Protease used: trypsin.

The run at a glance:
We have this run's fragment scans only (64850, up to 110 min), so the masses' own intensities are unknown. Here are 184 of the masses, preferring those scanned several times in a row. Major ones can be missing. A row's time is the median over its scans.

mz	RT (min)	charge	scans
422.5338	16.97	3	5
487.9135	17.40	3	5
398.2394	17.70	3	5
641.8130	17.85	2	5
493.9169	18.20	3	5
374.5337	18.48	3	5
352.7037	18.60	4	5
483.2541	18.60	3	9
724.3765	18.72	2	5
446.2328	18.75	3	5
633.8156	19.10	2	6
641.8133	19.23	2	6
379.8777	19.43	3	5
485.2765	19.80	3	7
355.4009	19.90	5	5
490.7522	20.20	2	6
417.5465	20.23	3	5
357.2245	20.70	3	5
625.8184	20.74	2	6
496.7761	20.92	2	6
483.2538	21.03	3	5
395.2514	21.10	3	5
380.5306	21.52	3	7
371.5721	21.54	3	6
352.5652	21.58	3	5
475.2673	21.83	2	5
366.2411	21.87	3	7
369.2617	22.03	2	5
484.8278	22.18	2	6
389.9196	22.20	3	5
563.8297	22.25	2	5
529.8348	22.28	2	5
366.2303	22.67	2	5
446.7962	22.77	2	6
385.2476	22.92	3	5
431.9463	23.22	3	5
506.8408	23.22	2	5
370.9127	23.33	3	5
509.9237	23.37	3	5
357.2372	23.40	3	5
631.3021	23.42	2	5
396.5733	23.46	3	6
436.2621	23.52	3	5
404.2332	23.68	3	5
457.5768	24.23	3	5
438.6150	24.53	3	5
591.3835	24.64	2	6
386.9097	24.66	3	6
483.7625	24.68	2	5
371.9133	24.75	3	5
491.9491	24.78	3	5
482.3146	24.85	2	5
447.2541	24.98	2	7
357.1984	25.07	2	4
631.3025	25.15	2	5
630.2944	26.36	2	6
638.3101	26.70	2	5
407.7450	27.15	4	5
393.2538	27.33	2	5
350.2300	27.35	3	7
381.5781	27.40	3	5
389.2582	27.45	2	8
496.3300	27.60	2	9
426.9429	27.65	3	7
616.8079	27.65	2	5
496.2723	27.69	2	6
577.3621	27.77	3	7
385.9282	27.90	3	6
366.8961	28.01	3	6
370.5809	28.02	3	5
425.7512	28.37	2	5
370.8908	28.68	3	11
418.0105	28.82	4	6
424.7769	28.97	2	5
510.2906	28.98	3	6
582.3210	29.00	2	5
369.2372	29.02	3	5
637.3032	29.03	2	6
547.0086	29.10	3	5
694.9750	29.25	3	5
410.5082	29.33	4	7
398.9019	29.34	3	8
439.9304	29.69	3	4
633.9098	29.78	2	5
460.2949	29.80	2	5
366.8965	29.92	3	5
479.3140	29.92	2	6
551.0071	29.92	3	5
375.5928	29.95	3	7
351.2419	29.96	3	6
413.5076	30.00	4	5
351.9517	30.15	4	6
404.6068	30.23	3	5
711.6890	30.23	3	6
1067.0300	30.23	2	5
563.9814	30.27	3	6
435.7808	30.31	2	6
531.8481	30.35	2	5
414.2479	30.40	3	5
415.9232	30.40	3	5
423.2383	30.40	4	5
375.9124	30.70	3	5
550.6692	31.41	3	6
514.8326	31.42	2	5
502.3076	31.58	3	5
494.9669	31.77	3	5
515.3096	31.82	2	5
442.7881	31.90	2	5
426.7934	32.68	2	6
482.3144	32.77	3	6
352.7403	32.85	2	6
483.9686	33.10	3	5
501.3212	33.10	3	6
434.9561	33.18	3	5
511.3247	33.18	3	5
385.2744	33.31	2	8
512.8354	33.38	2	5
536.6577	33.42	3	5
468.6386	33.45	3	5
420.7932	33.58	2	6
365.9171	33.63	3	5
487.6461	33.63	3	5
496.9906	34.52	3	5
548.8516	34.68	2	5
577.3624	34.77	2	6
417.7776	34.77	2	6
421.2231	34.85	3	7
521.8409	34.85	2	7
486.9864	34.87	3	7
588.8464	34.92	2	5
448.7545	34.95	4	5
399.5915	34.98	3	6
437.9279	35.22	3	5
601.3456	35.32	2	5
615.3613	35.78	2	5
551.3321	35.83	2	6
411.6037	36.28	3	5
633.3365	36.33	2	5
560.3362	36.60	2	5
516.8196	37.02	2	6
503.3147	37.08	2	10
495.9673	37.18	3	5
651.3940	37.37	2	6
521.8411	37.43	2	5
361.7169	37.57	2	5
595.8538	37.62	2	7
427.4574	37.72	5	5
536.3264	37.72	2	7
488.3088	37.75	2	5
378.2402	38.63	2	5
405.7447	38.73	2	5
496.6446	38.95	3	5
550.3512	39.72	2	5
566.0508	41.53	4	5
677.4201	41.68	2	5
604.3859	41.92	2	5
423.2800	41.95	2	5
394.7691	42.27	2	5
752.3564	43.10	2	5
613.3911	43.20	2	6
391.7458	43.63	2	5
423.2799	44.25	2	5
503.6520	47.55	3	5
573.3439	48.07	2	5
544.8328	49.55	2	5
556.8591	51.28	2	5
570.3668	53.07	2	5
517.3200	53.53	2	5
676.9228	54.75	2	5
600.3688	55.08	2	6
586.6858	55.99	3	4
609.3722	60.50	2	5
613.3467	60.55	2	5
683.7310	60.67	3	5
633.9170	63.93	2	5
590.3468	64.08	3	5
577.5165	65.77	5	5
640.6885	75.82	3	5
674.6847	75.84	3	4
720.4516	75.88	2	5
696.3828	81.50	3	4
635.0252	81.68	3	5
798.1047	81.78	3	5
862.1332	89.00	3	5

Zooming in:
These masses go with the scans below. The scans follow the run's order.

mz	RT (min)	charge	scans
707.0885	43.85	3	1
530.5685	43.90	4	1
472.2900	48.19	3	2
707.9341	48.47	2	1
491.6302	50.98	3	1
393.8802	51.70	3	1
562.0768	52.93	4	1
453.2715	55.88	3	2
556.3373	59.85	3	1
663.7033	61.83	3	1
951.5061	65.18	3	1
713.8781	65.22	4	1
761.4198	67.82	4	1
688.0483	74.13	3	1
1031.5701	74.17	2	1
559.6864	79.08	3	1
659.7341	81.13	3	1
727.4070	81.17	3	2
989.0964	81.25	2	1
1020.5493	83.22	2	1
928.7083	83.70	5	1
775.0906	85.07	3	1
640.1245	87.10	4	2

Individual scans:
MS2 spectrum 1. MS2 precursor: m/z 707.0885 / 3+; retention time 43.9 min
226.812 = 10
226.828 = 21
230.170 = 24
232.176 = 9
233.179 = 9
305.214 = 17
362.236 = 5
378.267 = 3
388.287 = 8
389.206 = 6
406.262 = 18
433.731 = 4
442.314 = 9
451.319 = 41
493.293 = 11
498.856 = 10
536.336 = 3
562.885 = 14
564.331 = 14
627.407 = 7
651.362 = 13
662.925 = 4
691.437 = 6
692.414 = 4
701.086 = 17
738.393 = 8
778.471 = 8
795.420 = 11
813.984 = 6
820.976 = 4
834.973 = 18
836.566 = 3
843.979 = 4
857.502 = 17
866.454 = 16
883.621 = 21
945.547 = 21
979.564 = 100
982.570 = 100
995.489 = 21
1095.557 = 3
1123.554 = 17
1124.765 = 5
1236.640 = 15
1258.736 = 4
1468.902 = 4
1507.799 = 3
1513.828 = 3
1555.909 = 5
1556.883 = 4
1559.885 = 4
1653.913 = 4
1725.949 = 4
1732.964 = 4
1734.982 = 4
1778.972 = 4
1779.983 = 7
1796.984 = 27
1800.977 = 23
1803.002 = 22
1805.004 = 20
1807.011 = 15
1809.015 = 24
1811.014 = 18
Ion assignments: 451.319: y1 +K(tmtpro); 883.621: y2 +K(tmtpro); 442.314: y2(2+); 498.856: y3(2+) +I; 1124.765: y4 +Q; 562.885: y4(2+); 627.407: y5(2+) +E; 662.925: y6(2+) +A; 691.437: y7(2+) +G; 1468.902: y8 +S; 778.471: y9(2+) +S; 813.984: y10(2+) +A; 857.502: y11(2+) +S; 406.262: b1 +(tmtpro)-T; 493.293: b2 +S; 564.331: b3 +A; 651.362: b4 +S; 738.393: b5 +S; 795.420: b6 +G; 866.454: b7 +A; 995.489: b8 +E; 1123.554: b9 +Q; 1236.640: b10 +I; 834.973: b11(2+) +K(tmtpro); 378.267: a1; 536.336: a3; 1095.557: a9; 701.086: precursor-H2O(3+); 305.214: tag ion
Possible identities:
- (tmtpro)-TSASSGAEQIK(tmtpro)K(tmtpro) (99%)

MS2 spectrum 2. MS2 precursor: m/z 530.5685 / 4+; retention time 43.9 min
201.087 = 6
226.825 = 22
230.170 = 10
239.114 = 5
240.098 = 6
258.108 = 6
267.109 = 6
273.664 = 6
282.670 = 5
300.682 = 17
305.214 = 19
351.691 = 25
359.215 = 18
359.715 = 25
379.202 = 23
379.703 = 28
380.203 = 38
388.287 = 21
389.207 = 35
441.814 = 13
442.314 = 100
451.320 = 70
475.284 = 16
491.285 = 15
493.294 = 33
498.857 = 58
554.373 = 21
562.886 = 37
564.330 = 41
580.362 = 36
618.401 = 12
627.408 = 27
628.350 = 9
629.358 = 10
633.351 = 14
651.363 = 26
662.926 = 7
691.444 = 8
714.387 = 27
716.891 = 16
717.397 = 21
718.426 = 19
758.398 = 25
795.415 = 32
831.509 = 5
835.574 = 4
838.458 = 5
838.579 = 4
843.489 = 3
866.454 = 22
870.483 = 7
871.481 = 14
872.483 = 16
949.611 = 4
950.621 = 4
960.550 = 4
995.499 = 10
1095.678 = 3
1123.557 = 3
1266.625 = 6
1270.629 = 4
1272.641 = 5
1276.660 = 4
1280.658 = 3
Same neutral mass as scan 1, at another charge and at about the same time. Recurring here: scan 1's b8, b9, y1, y2(2+), y3(2+), y4(2+), y5(2+) and y6(2+).
Ion assignments: 451.320: y1 +K(tmtpro); 442.314: y2(2+) +K(tmtpro); 498.857: y3(2+) +I; 562.886: y4(2+) +Q; 627.408: y5(2+) +E; 662.926: y6(2+) +A; 493.294: b2 +(tmtpro)-TS; 564.330: b3 +A; 651.363: b4 +S; 795.415: b6 +SG; 866.454: b7 +A; 995.499: b8 +E; 1123.557: b9 +Q; 554.373: y4-NH3(2+); 618.401: y5-H2O(2+); 475.284: b2-H2O; 633.351: b4-H2O; 838.458: a7; 201.087: AE internal; 240.098: EQ-H2O internal; 258.108: EQ internal; 305.214: tag ion
Possible identities:
- (tmtpro)-TSASSGAEQIK(tmtpro)K(tmtpro) (99%)

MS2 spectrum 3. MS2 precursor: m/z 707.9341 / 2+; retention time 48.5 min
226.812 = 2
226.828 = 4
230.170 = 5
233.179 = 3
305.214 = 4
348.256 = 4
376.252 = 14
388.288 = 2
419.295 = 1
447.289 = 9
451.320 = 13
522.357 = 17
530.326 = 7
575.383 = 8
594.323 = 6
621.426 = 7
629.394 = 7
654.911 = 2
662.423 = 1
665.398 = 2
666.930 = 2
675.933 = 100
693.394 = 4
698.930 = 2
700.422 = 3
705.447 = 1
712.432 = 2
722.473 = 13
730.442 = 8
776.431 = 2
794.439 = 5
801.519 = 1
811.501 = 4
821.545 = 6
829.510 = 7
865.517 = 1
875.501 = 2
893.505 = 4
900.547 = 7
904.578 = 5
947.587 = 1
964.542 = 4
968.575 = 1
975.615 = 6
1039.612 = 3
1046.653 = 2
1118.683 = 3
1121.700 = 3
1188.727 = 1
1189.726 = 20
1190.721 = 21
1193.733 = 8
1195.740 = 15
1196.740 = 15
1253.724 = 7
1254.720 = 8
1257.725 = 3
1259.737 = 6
Ion assignments: 451.320: y1 +K(tmtpro); 522.357: y2 +A; 621.426: y3 +V; 722.473: y4 +T; 821.545: y5 +V; 968.575: y6 +M(ox); 1039.612: y7 +A; 376.252: b1 +(tmtpro)-A; 447.289: b2 +A; 594.323: b3 +M(ox); 693.394: b4 +V; 794.439: b5 +T; 893.505: b6 +V; 964.542: b7 +A; 705.447: y4-NH3; 904.578: y6-CH4SO; 975.615: y7-CH4SO; 530.326: b3-CH4SO; 629.394: b4-CH4SO; 730.442: b5-CH4SO; 776.431: b5-H2O; 829.510: b6-CH4SO; 875.501: b6-H2O; 900.547: b7-CH4SO; 348.256: a1; 419.295: a2; 665.398: a4; 865.517: a6; 675.933: precursor-CH4SO(2+); 698.930: precursor-H2O(2+); 305.214: tag ion
Possible identities:
- (tmtpro)-AAM(ox)VTVAK(tmtpro) (99%)

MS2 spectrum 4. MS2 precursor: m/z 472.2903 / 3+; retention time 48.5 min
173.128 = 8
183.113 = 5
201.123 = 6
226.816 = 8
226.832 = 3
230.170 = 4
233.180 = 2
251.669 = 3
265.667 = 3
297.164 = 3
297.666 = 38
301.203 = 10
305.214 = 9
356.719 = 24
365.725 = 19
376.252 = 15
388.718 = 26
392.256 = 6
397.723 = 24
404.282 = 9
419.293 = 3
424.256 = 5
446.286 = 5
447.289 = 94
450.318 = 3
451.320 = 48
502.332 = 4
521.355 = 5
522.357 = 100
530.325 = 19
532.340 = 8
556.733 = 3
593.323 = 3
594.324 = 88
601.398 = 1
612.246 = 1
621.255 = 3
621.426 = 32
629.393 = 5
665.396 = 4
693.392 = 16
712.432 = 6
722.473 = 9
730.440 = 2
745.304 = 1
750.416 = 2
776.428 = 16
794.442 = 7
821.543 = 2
Same neutral mass as scan 3, at another charge and at about the same time. Shared peaks include scan 3's b3, b4, b5, y1, y2, y3, y4 and y5.
Ion assignments: 451.320: y1 +K(tmtpro); 522.357: y2 +A; 621.426: y3 +V; 722.473: y4 +T; 821.543: y5 +V; 376.252: b1 +(tmtpro)-A; 447.289: b2 +A; 594.324: b3 +M(ox); 693.392: b4 +V; 794.442: b5 +T; 530.325: b3-CH4SO; 629.393: b4-CH4SO; 730.440: b5-CH4SO; 776.428: b5-H2O; 419.293: a2; 665.396: a4; 173.128: VT-CO internal; 183.113: VT-H2O internal; 201.123: VT internal; 305.214: tag ion
Possible identities:
- (tmtpro)-AAM(ox)VTVAK(tmtpro) (99%)

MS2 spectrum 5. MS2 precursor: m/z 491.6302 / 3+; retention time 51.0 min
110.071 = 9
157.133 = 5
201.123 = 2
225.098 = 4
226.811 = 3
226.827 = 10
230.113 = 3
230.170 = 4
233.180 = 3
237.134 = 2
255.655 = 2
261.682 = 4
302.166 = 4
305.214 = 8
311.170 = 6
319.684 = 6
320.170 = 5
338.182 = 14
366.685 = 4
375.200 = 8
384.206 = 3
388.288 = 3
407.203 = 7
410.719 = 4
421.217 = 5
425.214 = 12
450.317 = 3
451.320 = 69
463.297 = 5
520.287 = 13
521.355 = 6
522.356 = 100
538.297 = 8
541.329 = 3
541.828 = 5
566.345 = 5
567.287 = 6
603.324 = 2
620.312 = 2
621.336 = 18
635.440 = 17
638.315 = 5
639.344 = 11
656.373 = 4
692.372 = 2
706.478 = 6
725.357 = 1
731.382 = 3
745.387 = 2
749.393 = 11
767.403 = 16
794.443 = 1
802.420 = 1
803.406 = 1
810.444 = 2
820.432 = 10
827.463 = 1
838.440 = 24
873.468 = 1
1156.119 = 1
Ion assignments: 451.320: y1 +K(tmtpro); 522.356: y2 +A; 261.682: y2(2+); 635.440: y3 +L; 706.478: y4 +A; 201.123: b2 +TV; 338.182: b3 +H; 425.214: b4 +S; 538.297: b5 +L; 639.344: b6 +T; 767.403: b7 +Q; 384.206: b7(2+); 838.440: b8 +A; 407.203: b4-H2O; 520.287: b5-H2O; 621.336: b6-H2O; 311.170: b6-H2O(2+); 749.393: b7-H2O; 375.200: b7-H2O(2+); 820.432: b8-H2O; 410.719: b8-H2O(2+); 810.444: a8; 225.098: HS internal; 230.113: TQ internal; 237.134: VH internal; 110.071: imm. H; 305.214: tag ion
Possible identities:
- TVHSLTQALAK(tmtpro) (99%)

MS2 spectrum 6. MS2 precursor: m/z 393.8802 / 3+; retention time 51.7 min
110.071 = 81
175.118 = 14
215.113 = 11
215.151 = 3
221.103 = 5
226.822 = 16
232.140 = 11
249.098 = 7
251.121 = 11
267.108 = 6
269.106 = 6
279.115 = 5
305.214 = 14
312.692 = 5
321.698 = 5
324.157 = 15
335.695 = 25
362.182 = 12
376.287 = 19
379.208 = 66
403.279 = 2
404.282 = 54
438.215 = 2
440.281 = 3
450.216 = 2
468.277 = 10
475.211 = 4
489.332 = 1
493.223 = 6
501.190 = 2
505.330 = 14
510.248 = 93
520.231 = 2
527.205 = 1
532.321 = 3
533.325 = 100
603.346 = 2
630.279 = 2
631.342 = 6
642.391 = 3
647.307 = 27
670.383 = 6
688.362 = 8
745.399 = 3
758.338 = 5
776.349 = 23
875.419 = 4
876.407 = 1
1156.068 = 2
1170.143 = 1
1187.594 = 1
Ion assignments: 175.118: y1 +R; 232.140: y2 +G; 379.208: y3 +F; 510.248: y4 +M; 647.307: y5 +H; 324.157: y5(2+); 776.349: y6 +E; 404.282: b1 +(tmtpro)-V; 533.325: b2 +E; 670.383: b3 +H; 335.695: b3(2+); 215.113: y2-NH3; 362.182: y3-NH3; 493.223: y4-NH3; 630.279: y5-NH3; 758.338: y6-H2O; 376.287: a1; 505.330: a2; 642.391: a3; 249.098: EH-H2O internal; 251.121: MF-CO internal; 267.108: EH internal; 269.106: HM internal; 279.115: MF internal; 110.071: imm. H; 305.214: tag ion
Possible identities:
- (tmtpro)-VEHMFGR (99%)

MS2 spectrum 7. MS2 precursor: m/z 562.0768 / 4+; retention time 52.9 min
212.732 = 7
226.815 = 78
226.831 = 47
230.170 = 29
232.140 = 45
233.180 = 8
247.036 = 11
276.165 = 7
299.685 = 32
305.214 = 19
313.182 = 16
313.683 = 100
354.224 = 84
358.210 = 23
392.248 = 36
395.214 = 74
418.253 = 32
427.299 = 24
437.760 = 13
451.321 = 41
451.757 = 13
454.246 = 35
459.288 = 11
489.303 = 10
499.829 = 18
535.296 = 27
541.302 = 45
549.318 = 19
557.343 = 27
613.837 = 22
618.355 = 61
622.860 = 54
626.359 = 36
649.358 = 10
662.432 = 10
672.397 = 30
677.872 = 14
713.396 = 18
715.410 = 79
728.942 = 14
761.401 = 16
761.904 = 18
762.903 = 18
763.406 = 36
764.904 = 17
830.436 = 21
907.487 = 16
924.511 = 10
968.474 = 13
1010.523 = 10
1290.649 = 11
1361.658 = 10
Ion assignments: 451.321: y1 +K(tmtpro); 499.829: y3(2+) +DK(tmtpro); 557.343: y4(2+) +N(deam); 622.860: y5(2+) +M; 672.397: y6(2+) +V; 728.942: y7(2+) +I; 392.248: b1 +(tmtpro)-S; 489.303: b2 +P; 626.359: b3 +H; 313.683: b3(2+); 395.214: b4(2+) +Y; 451.757: b5(2+) +I; 305.214: tag ion
Possible identities:
- (tmtpro)-SPHYIVMN(deam)DK(tmtpro)K(tmtpro) (99%)

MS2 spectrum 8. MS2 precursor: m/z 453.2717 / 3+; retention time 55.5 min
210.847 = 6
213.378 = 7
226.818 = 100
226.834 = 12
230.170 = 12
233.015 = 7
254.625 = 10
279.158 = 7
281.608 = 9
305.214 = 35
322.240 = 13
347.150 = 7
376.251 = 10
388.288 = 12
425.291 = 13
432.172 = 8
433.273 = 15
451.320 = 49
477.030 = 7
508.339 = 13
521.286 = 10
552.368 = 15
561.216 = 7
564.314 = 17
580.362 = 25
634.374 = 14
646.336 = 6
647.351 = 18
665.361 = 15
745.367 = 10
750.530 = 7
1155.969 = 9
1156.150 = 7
Ion assignments: 451.320: y1 +K(tmtpro); 580.362: y2 +E; 376.251: b1 +(tmtpro)-A; 433.273: b2 +G; 564.314: b3 +M; 665.361: b4 +T; 647.351: b4-H2O; 305.214: tag ion
Possible identities:
- (tmtpro)-AGMTLEK(tmtpro) (99%)

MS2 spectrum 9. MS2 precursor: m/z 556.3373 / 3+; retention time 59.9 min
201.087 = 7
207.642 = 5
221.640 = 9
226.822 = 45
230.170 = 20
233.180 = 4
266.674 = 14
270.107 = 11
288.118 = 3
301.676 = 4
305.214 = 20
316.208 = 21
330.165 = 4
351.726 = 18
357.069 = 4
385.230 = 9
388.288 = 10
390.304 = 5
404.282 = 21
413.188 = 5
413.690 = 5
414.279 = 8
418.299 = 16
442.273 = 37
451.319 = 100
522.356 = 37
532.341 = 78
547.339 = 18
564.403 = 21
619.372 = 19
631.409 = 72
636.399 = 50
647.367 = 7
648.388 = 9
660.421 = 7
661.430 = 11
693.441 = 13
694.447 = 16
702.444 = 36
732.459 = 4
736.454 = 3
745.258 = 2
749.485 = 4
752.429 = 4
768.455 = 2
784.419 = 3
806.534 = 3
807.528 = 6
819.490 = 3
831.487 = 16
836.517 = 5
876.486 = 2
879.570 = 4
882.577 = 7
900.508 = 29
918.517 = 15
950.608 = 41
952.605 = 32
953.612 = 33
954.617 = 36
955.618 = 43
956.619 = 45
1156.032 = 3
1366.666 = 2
Ion assignments: 451.319: y1 +K(tmtpro); 522.356: y2 +A; 636.399: y3 +N; 749.485: y4 +L; 836.517: y5 +S; 404.282: b1 +(tmtpro)-V; 532.341: b2 +Q; 631.409: b3 +V; 702.444: b4 +A; 831.487: b5 +E; 918.517: b6 +S; 619.372: y3-NH3; 732.459: y4-NH3; 819.490: y5-NH3; 900.508: b6-H2O; 201.087: AE internal; 270.107: AES-H2O internal; 288.118: AES internal; 330.165: ESL internal; 305.214: tag ion
Possible identities:
- (tmtpro)-VQVAESLNAK(tmtpro) (99%)

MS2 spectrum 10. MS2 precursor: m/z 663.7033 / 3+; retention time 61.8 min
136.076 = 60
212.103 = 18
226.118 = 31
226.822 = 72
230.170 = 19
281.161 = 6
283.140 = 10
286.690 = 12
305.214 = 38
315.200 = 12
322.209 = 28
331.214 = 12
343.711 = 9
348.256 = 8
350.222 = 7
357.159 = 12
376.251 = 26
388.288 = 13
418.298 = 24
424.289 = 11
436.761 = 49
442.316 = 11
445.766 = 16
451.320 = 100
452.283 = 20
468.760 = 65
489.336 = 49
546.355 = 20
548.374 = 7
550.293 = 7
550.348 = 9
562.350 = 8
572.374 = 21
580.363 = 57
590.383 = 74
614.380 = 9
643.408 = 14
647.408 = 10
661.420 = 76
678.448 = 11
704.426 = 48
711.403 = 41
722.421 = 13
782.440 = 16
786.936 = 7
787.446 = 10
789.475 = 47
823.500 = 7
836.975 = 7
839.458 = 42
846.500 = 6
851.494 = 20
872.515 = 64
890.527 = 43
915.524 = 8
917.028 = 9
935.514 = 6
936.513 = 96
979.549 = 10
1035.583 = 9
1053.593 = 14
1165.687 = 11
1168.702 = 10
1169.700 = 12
Ion assignments: 451.320: y1 +K(tmtpro); 580.363: y2 +E; 711.403: y3 +M; 782.440: y4 +A; 839.458: y5 +G; 936.513: y6 +P; 468.760: y6(2+); 550.293: y7(2+) +Y; 376.251: b1 +(tmtpro)-A; 489.336: b2 +L; 590.383: b3 +T; 661.420: b4 +A; 789.475: b5 +Q; 890.527: b6 +T; 1053.593: b7 +Y; 562.350: y2-H2O; 572.374: b3-H2O; 643.408: b4-H2O; 872.515: b6-H2O; 1035.583: b7-H2O; 348.256: a1; 226.118: PGA internal; 357.159: PGAM internal; 136.076: imm. Y; 305.214: tag ion
Possible identities:
- (tmtpro)-ALTAQTYPGAMEK(tmtpro) (99%)

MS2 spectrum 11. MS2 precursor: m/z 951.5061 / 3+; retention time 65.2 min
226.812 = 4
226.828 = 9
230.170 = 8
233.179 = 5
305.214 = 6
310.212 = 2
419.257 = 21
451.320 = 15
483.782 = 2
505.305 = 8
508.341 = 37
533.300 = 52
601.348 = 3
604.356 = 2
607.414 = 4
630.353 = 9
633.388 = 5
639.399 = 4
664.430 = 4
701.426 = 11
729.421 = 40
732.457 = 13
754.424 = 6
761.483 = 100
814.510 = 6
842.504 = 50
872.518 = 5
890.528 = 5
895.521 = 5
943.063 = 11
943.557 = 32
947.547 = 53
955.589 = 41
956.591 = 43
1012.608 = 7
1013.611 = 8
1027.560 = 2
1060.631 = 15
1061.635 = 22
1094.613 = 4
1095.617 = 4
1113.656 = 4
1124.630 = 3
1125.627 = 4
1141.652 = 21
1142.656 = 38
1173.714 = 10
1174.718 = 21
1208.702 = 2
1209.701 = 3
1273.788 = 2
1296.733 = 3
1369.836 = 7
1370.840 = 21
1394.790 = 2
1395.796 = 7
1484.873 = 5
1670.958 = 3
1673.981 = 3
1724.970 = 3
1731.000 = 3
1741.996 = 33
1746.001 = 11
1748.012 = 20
Ion assignments: 451.320: y1 +K(tmtpro); 639.399: y3 +ST; 754.424: y4 +D; 1027.560: y7 +SSV; 419.257: b1 +(tmtpro)-N; 633.388: b3 +TL; 732.457: b4 +V; 895.521: b5 +Y; 1094.613: b7 +AQ; 305.214: tag ion; 1095.617: b7 13C
Possible identities:
- (tmtpro)-NTLVYAQLM(ox)QTQNSSVDSTK(tmtpro) (90%)
Probably mixed in: (tmtpro)-NNPVLIGEPGVGK(tmtpro) [z=2] - 508.341: y2; 533.300: b2; 630.353: b3; 664.430: y4; 729.421: b4; 761.483: y5; 842.504: b5; 890.528: y6; 947.547: y7; 955.589: b6; 1012.608: b7; 1060.631: y8; 1141.652: b8; 1173.714: y9; 1369.836: y11; 1394.790: b11

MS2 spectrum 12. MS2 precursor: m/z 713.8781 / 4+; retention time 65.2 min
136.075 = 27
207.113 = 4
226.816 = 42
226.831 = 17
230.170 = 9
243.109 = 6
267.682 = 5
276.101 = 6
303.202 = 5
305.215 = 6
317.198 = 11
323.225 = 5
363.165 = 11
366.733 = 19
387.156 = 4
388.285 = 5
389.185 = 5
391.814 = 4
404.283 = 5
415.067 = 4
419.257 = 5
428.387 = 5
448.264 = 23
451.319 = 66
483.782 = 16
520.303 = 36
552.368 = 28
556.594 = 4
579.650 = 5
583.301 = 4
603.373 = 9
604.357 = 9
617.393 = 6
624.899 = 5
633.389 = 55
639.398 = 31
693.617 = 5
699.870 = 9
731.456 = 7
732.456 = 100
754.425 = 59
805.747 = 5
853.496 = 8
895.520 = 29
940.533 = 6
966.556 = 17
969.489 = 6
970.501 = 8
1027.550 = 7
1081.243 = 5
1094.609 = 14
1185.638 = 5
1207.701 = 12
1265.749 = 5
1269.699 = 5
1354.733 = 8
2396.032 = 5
Same neutral mass as scan 11, in a different charge state and at about the same time. Shared peaks include scan 11's b3, b4, b5, b7, y1, y3, y4 and y7.
Ion assignments: 451.319: y1 +K(tmtpro); 552.368: y2 +T; 639.398: y3 +S; 754.425: y4 +D; 853.496: y5 +V; 940.533: y6 +S; 1027.550: y7 +S; 419.257: b1 +(tmtpro)-N; 520.303: b2 +T; 633.389: b3 +L; 732.456: b4 +V; 895.520: b5 +Y; 966.556: b6 +A; 1094.609: b7 +Q; 1207.701: b8 +L; 1354.733: b9 +M(ox); 267.682: y2-H2O(2+); 243.109: QN internal; 276.101: M(ox)Q internal; 363.165: YAQ internal; 389.185: QLM(ox) internal; 136.075: imm. Y; 305.215: tag ion
Possible identities:
- (tmtpro)-NTLVYAQLM(ox)QTQNSSVDSTK(tmtpro) (99%)

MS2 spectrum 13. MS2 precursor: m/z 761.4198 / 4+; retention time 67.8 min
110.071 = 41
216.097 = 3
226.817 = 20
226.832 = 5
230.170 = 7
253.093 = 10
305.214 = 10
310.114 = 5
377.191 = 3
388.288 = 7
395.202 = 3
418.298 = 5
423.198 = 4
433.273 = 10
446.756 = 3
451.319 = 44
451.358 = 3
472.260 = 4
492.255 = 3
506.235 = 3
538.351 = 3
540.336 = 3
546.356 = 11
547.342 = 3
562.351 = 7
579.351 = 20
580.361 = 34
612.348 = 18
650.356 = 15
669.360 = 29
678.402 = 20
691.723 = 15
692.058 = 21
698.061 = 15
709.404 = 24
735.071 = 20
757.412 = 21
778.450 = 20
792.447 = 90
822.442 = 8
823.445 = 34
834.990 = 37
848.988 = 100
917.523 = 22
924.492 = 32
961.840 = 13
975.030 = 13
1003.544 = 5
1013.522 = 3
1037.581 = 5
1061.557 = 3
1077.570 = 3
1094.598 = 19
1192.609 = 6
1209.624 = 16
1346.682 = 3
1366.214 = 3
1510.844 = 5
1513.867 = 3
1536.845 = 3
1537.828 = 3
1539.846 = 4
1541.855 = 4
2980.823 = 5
Ion assignments: 451.319: y1 +K(tmtpro); 580.361: y2 +E; 709.404: y3 +E; 823.445: y4 +N; 924.492: y5 +T; 1037.581: y6 +L; 1094.598: y7 +G; 1209.624: y8 +N(deam); 1346.682: y9 +H; 1192.609: y18(2+); 433.273: b1 +(tmtpro)-Q; 546.356: b2 +I; 579.351: b7(2+); 678.402: b9(2+) +PT; 792.447: b11(2+) +PM; 848.988: b12(2+) +I; 917.523: b13(2+) +H; 975.030: b14(2+) +N(deam); 650.356: b14(3+); 1003.544: b15(2+) +G; 669.360: b15(3+); 562.351: y2-H2O; 1077.570: y7-NH3; 216.097: TN internal; 253.093: HN(deam) internal; 310.114: HN(deam)G internal; 423.198: IHN(deam)G internal; 110.071: imm. H; 305.214: tag ion
Possible identities:
- (tmtpro)-QILENVRPTPMIHN(deam)GLTNEEK(tmtpro) (99%)

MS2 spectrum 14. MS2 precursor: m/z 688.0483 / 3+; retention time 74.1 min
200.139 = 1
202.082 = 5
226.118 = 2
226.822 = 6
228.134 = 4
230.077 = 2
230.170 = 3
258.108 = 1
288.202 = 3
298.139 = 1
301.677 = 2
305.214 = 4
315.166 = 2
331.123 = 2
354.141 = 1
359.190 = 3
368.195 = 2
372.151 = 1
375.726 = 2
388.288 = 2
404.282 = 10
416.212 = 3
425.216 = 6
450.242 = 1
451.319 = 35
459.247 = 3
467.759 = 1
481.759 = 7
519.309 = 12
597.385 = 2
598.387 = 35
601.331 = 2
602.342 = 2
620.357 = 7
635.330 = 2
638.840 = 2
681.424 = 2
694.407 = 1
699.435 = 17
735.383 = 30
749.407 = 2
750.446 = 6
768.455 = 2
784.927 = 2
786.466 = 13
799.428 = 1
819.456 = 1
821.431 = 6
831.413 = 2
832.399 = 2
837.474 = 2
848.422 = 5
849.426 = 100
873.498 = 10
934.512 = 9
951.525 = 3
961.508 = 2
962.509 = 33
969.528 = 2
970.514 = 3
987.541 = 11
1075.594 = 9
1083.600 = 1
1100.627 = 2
Ion assignments: 451.319: y1 +K(tmtpro); 598.387: y2 +F; 699.435: y3 +T; 786.466: y4 +S; 873.498: y5 +S; 987.541: y6 +N; 1100.627: y7 +L; 404.282: b1 +(tmtpro)-V; 519.309: b2 +D; 620.357: b3 +T; 735.383: b4 +D; 849.426: b5 +N; 962.509: b6 +I; 1075.594: b7 +L; 681.424: y3-H2O; 768.455: y4-H2O; 969.528: y6-H2O; 970.514: y6-NH3; 1083.600: y7-NH3; 602.342: b3-H2O; 831.413: b5-H2O; 832.399: b5-NH3; 821.431: a5; 934.512: a6; 200.139: NI-CO internal; 202.082: NS internal; 228.134: NI internal; 230.077: DN internal; 315.166: LNS internal; 331.123: TDN internal; 305.214: tag ion
Possible identities:
- (tmtpro)-VDTDNILNSSTFK(tmtpro) (99%)

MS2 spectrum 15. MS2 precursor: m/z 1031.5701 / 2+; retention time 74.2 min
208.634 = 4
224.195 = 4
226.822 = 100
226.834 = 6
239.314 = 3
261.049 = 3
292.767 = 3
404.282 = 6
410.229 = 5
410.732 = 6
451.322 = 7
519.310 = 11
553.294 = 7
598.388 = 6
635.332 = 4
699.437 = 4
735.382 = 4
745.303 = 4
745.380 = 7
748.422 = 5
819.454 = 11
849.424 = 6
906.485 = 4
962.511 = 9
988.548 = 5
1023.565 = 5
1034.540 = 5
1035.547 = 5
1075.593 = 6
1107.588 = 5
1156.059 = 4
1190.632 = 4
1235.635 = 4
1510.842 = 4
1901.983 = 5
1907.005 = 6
The same neutral mass as scan 14, at another charge and at about the same time. The peaks in common include scan 14's b2, b4, b5, b6, b7, y1, y2 and y3.
Ion assignments: 451.322: y1 +K(tmtpro); 598.388: y2 +F; 699.437: y3 +T; 404.282: b1 +(tmtpro)-V; 519.310: b2 +D; 735.382: b4 +TD; 849.424: b5 +N; 962.511: b6 +I; 1075.593: b7 +L
Possible identities:
- (tmtpro)-VDTDNILNSSTFK(tmtpro) (99%)

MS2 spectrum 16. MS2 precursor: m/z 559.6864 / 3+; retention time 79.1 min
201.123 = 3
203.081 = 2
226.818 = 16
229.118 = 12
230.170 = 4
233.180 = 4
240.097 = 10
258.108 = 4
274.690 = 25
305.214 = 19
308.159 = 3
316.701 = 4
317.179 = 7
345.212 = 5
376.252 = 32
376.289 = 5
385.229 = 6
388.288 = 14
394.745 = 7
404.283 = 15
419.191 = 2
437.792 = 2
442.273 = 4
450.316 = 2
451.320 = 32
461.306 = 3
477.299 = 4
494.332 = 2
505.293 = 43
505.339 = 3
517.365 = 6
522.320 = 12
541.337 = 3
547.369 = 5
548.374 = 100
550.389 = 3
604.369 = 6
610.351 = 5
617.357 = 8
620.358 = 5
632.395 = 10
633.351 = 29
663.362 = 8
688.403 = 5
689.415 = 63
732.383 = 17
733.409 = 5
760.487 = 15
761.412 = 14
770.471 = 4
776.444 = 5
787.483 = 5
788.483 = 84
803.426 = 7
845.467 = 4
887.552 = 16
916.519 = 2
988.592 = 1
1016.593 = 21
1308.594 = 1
Ion assignments: 451.320: y1 +K(tmtpro); 548.374: y2 +P; 274.690: y2(2+); 404.283: b1 +(tmtpro)-V; 517.365: b2 +I; 632.395: b3 +N(deam); 689.415: b4 +G; 788.483: b5 +V; 887.552: b6 +V; 1016.593: b7 +E; 770.471: b5-H2O; 376.289: a1; 760.487: a5; 201.123: IN(deam)-CO internal; 229.118: IN(deam) internal; 305.214: tag ion
Possible identities:
- (tmtpro)-VIN(deam)GVVELPK(tmtpro) (99%)

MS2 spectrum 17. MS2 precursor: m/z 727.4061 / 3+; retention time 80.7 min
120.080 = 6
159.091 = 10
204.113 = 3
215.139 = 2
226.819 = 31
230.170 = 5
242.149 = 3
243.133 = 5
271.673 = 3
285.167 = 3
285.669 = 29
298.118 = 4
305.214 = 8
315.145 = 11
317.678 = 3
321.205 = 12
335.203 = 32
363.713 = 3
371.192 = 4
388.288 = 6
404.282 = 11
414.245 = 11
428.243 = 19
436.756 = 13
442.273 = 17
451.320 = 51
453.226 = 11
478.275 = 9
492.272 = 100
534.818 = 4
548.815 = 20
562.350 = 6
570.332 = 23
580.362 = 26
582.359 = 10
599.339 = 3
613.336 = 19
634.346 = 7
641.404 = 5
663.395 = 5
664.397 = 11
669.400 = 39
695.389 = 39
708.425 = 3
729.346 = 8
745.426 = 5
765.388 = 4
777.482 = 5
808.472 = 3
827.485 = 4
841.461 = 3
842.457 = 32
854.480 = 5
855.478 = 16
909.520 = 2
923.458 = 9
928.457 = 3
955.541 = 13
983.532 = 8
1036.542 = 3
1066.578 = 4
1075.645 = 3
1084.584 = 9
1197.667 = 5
Ion assignments: 451.320: y1 +K(tmtpro); 580.362: y2 +E; 695.389: y3 +D; 842.457: y4 +F; 955.541: y5 +I; 478.275: y5(2+); 1084.584: y6 +E; 1197.667: y7 +I; 599.339: y7(2+); 442.273: b1 +(tmtpro)-H; 570.332: b2 +Q; 285.669: b2(2+); 669.400: b3 +V; 335.203: b3(2+); 855.478: b4 +W; 428.243: b4(2+); 983.532: b5 +Q; 492.272: b5(2+); 548.815: b6(2+) +I; 613.336: b7(2+) +E; 562.350: y2-H2O; 1066.578: y6-H2O; 641.404: a3; 827.485: a4; 215.139: IE-CO internal; 242.149: QI internal; 243.133: IE internal; 315.145: WQ internal; 371.192: QIE internal; 120.080: imm. F; 159.091: imm. W; 305.214: tag ion
Possible identities:
- (tmtpro)-HQVWQIEIFDEK(tmtpro) (99%)
Probably mixed in: (tmtpro)-SNQMTGLFSTIDEK(tmtpro) [z=3] - 634.346: b3; 765.388: b4; 808.472: y4; 909.520: y5; 923.458: b6; 1036.542: b7

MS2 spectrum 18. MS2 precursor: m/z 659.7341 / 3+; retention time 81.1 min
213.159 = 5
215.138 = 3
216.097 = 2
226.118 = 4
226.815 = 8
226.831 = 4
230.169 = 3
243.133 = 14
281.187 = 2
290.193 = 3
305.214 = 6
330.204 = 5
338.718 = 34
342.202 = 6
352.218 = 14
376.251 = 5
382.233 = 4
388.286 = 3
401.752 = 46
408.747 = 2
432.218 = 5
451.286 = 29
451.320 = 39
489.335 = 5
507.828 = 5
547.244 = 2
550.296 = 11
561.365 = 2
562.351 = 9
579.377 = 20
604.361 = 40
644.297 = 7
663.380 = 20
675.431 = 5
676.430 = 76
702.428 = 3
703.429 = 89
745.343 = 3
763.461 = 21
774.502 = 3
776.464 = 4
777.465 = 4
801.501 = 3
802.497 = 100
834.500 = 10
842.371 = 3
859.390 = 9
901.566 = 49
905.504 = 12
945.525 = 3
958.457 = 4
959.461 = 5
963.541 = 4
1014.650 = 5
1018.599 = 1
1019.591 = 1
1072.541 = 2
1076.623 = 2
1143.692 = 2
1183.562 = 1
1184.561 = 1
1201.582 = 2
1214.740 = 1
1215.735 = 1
Ion assignments: 451.320: y1 +K(tmtpro); 579.377: y2 +Q; 290.193: y2(2+); 676.430: y3 +P; 338.718: y3(2+); 763.461: y4 +S; 382.233: y4(2+); 834.500: y5 +A; 963.541: y6 +E; 1076.623: y7 +L; 376.251: b1 +(tmtpro)-A; 489.335: b2 +L; 604.361: b3 +D; 703.429: b4 +V; 802.497: b5 +V; 901.566: b6 +V; 1014.650: b7 +L; 1143.692: b8 +E; 1214.740: b9 +A; 561.365: y2-H2O; 562.351: y2-NH3; 330.204: y3-NH3(2+); 408.747: y5-H2O(2+); 945.525: y6-H2O; 675.431: a4; 774.502: a5; 213.159: VL internal; 215.138: LE-CO internal; 226.118: PQ internal; 243.133: LE internal; 342.202: VLE internal; 305.214: tag ion; 1215.735: b9 13C
Possible identities:
- (tmtpro)-ALDVVVLEASPQK(tmtpro) (99%)
Probably mixed in: (tmtpro)-MNLIEIVNTPDEQR [z=3] - 432.218: y3; 547.244: y4; 550.296: b2; 644.297: y5; 663.380: b3; 745.343: y6; 776.464: b4; 859.390: y7; 905.504: b5; 958.457: y8

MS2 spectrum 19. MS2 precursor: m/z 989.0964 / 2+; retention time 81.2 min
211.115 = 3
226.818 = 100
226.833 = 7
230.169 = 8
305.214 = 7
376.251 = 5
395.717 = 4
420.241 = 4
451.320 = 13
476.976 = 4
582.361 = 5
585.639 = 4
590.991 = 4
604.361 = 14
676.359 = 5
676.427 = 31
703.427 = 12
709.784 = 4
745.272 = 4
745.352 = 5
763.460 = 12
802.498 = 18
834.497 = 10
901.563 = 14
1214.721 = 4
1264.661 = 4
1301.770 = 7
Same neutral mass as scan 18, at another charge and at about the same time. Recurring here: that scan's b4, b5, b6, b9, y1, y3, y4 and y5.
Ion assignments: 451.320: y1 +K(tmtpro); 676.427: y3 +PQ; 763.460: y4 +S; 834.497: y5 +A; 376.251: b1 +(tmtpro)-A; 604.361: b3 +LD; 703.427: b4 +V; 802.498: b5 +V; 901.563: b6 +V; 1214.721: b9 +LEA; 1301.770: b10 +S; 305.214: tag ion
Possible identities:
- (tmtpro)-ALDVVVLEASPQK(tmtpro) (99%)

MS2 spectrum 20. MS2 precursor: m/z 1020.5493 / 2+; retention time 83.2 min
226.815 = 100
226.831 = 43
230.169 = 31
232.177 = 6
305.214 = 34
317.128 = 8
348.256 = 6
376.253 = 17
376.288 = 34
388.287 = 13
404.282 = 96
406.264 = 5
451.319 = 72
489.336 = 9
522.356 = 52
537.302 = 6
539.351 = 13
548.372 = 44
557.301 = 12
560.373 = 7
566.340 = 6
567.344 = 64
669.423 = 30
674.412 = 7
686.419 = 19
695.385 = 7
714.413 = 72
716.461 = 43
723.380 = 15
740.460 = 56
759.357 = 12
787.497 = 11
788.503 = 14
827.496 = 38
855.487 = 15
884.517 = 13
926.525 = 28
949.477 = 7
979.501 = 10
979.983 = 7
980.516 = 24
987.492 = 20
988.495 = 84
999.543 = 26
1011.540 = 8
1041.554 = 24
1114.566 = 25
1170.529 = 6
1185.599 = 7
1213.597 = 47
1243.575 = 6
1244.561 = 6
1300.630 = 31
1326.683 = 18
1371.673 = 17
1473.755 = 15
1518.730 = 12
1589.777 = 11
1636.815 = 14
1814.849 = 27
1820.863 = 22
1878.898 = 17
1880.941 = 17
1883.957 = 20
Ion assignments: 451.319: y1 +K(tmtpro); 522.356: y2 +A; 669.423: y3 +F; 740.460: y4 +A; 855.487: y5 +D; 926.525: y6 +A; 1041.554: y7 +D; 1213.597: y9 +GD; 1326.683: y10 +I; 1473.755: y11 +F; 1636.815: y12 +Y; 404.282: b1 +(tmtpro)-V; 567.344: b2 +Y; 714.413: b3 +F; 827.496: b4 +I; 884.517: b5 +G; 999.543: b6 +D; 1114.566: b7 +D; 1185.599: b8 +A; 1300.630: b9 +D; 1371.673: b10 +A; 1518.730: b11 +F; 1589.777: b12 +A; 376.288: a1; 539.351: a2; 686.419: a3; 1011.540: precursor-H2O(2+); 305.214: tag ion
Possible identities:
- (tmtpro)-VYFIGDDADAFAK(tmtpro) (99%)

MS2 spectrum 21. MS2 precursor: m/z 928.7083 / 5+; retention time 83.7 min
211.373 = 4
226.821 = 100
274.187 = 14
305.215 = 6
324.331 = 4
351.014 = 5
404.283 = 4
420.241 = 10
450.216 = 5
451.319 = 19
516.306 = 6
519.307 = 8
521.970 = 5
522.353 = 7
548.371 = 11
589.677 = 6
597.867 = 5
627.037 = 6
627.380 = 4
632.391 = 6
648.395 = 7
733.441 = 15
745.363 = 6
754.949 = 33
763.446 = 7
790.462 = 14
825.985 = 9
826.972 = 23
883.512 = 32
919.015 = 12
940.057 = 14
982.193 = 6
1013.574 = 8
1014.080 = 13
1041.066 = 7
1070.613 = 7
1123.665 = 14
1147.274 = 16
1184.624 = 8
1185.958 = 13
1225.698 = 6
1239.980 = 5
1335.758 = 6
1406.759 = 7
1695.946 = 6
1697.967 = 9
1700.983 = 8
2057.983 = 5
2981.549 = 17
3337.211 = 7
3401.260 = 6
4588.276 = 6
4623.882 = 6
Ion assignments: 451.319: y1 +K(tmtpro); 754.949: y8(2+); 790.462: y9(2+) +A; 825.985: y10(2+) +A; 919.015: y12(2+) +AD; 404.283: b1 +(tmtpro)-V; 597.867: b6(2+); 648.395: b7(2+) +T; 826.972: b11(2+); 883.512: b12(2+) +L; 940.057: b13(2+) +I; 1013.574: b14(2+) +M(ox); 305.215: tag ion; 1014.080: b14(2+) 13C
Possible identities:
- (tmtpro)-VSVGDK(tmtpro)TQTGALIM(ox)IFDSADGAADAAPAQAEEK(tmtpro)K(tmtpro) as its M+1 isotope (90%)

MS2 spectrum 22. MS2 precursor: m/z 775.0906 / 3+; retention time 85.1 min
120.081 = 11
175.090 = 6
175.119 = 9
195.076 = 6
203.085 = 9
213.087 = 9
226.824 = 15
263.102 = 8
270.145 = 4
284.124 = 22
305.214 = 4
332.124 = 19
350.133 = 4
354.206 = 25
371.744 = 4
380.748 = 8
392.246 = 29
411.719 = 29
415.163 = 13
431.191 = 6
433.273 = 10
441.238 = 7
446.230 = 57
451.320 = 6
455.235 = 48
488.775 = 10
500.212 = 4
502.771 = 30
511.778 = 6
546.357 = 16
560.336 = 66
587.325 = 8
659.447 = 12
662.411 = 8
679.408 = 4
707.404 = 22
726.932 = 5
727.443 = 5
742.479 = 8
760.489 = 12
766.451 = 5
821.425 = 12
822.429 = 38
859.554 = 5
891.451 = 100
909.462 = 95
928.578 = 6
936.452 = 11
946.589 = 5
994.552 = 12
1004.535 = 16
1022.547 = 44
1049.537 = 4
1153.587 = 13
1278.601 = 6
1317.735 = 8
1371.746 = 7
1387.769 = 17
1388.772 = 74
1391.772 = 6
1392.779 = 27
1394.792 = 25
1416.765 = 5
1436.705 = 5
Ion assignments: 175.119: y1 +R; 587.325: y6; 821.425: y8 +SF; 936.452: y9 +D; 1049.537: y10 +L; 1278.601: y12 +ND; 433.273: b1 +(tmtpro)-Q; 546.357: b2 +I; 760.489: b4 +IT; 859.554: b5 +V; 946.589: b6 +S; 742.479: b4-H2O; 928.578: b6-H2O; 120.081: imm. F; 305.214: tag ion
Possible identities:
- (tmtpro)-QIITVSVNDLDSFGQGVAR (90%)

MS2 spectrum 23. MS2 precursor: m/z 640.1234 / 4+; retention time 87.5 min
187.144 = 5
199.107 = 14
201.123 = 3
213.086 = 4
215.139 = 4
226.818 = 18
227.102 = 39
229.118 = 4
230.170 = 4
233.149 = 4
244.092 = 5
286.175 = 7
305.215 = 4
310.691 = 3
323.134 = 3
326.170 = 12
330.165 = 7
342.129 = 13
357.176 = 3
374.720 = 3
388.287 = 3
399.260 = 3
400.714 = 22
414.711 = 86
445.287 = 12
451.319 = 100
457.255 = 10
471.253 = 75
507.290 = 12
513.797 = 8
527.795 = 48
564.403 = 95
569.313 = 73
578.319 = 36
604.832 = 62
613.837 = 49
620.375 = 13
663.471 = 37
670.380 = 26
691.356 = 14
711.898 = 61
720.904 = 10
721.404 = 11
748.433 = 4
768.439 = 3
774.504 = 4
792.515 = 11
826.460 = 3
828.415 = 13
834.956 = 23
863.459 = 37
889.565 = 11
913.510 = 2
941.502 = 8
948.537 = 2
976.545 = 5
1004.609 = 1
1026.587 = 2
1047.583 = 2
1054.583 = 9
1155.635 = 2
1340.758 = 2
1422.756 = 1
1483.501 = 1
Ion assignments: 451.319: y1 +K(tmtpro); 564.403: y2 +L; 663.471: y3 +V; 792.515: y4 +E; 889.565: y5 +P; 445.287: y5(2+); 691.356: b4; 828.415: b5 +H; 414.711: b5(2+); 941.502: b6 +L; 471.253: b6(2+); 1054.583: b7 +I; 527.795: b7(2+); 1155.635: b8 +T; 578.319: b8(2+); 613.837: b9(2+) +A; 670.380: b10(2+) +L; 720.904: b11(2+) +T; 834.956: b13(2+) +ID; 774.504: y4-H2O; 569.313: b8-H2O(2+); 604.832: b9-H2O(2+); 711.898: b11-H2O(2+); 768.439: b12-H2O(2+); 913.510: a6; 1026.587: a7; 187.144: IT-CO internal; 199.107: PE-CO internal; 201.123: ID-CO internal; 213.086: DP internal; 215.139: IT internal; 227.102: PE internal; 229.118: ID internal; 286.175: ITA internal; 326.170: IDP internal; 330.165: TID internal; 342.129: DPE internal; 399.260: LITA internal; 305.215: tag ion; 721.404: b11(2+) 13C
Possible identities:
- (tmtpro)-VN(deam)GDHLITALTIDPEVLK(tmtpro) (95%)

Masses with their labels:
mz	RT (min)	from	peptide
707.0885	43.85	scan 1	(tmtpro)-TSASSGAEQIK(tmtpro)K(tmtpro)
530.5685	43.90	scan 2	(tmtpro)-TSASSGAEQIK(tmtpro)K(tmtpro)
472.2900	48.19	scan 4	(tmtpro)-AAM(ox)VTVAK(tmtpro)
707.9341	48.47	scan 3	(tmtpro)-AAM(ox)VTVAK(tmtpro)
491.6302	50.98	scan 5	TVHSLTQALAK(tmtpro)
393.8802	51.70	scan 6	(tmtpro)-VEHMFGR
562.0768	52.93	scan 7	(tmtpro)-SPHYIVMN(deam)DK(tmtpro)K(tmtpro)
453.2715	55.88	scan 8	(tmtpro)-AGMTLEK(tmtpro)
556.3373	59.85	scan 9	(tmtpro)-VQVAESLNAK(tmtpro)
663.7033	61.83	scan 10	(tmtpro)-ALTAQTYPGAMEK(tmtpro)
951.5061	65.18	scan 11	(tmtpro)-NTLVYAQLM(ox)QTQNSSVDSTK(tmtpro)
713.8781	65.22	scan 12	(tmtpro)-NTLVYAQLM(ox)QTQNSSVDSTK(tmtpro)
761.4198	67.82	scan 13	(tmtpro)-QILENVRPTPMIHN(deam)GLTNEEK(tmtpro)
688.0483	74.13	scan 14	(tmtpro)-VDTDNILNSSTFK(tmtpro)
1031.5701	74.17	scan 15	(tmtpro)-VDTDNILNSSTFK(tmtpro)
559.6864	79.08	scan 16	(tmtpro)-VIN(deam)GVVELPK(tmtpro)
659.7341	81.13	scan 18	(tmtpro)-ALDVVVLEASPQK(tmtpro)
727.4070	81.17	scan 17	(tmtpro)-HQVWQIEIFDEK(tmtpro)
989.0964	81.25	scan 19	(tmtpro)-ALDVVVLEASPQK(tmtpro)
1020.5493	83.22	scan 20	(tmtpro)-VYFIGDDADAFAK(tmtpro)
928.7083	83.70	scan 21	(tmtpro)-VSVGDK(tmtpro)TQTGALIM(ox)IFDSADGAADAAPAQAEEK(tmtpro)K(tmtpro) as its M+1 isotope
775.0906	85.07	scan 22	(tmtpro)-QIITVSVNDLDSFGQGVAR
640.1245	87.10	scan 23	(tmtpro)-VN(deam)GDHLITALTIDPEVLK(tmtpro)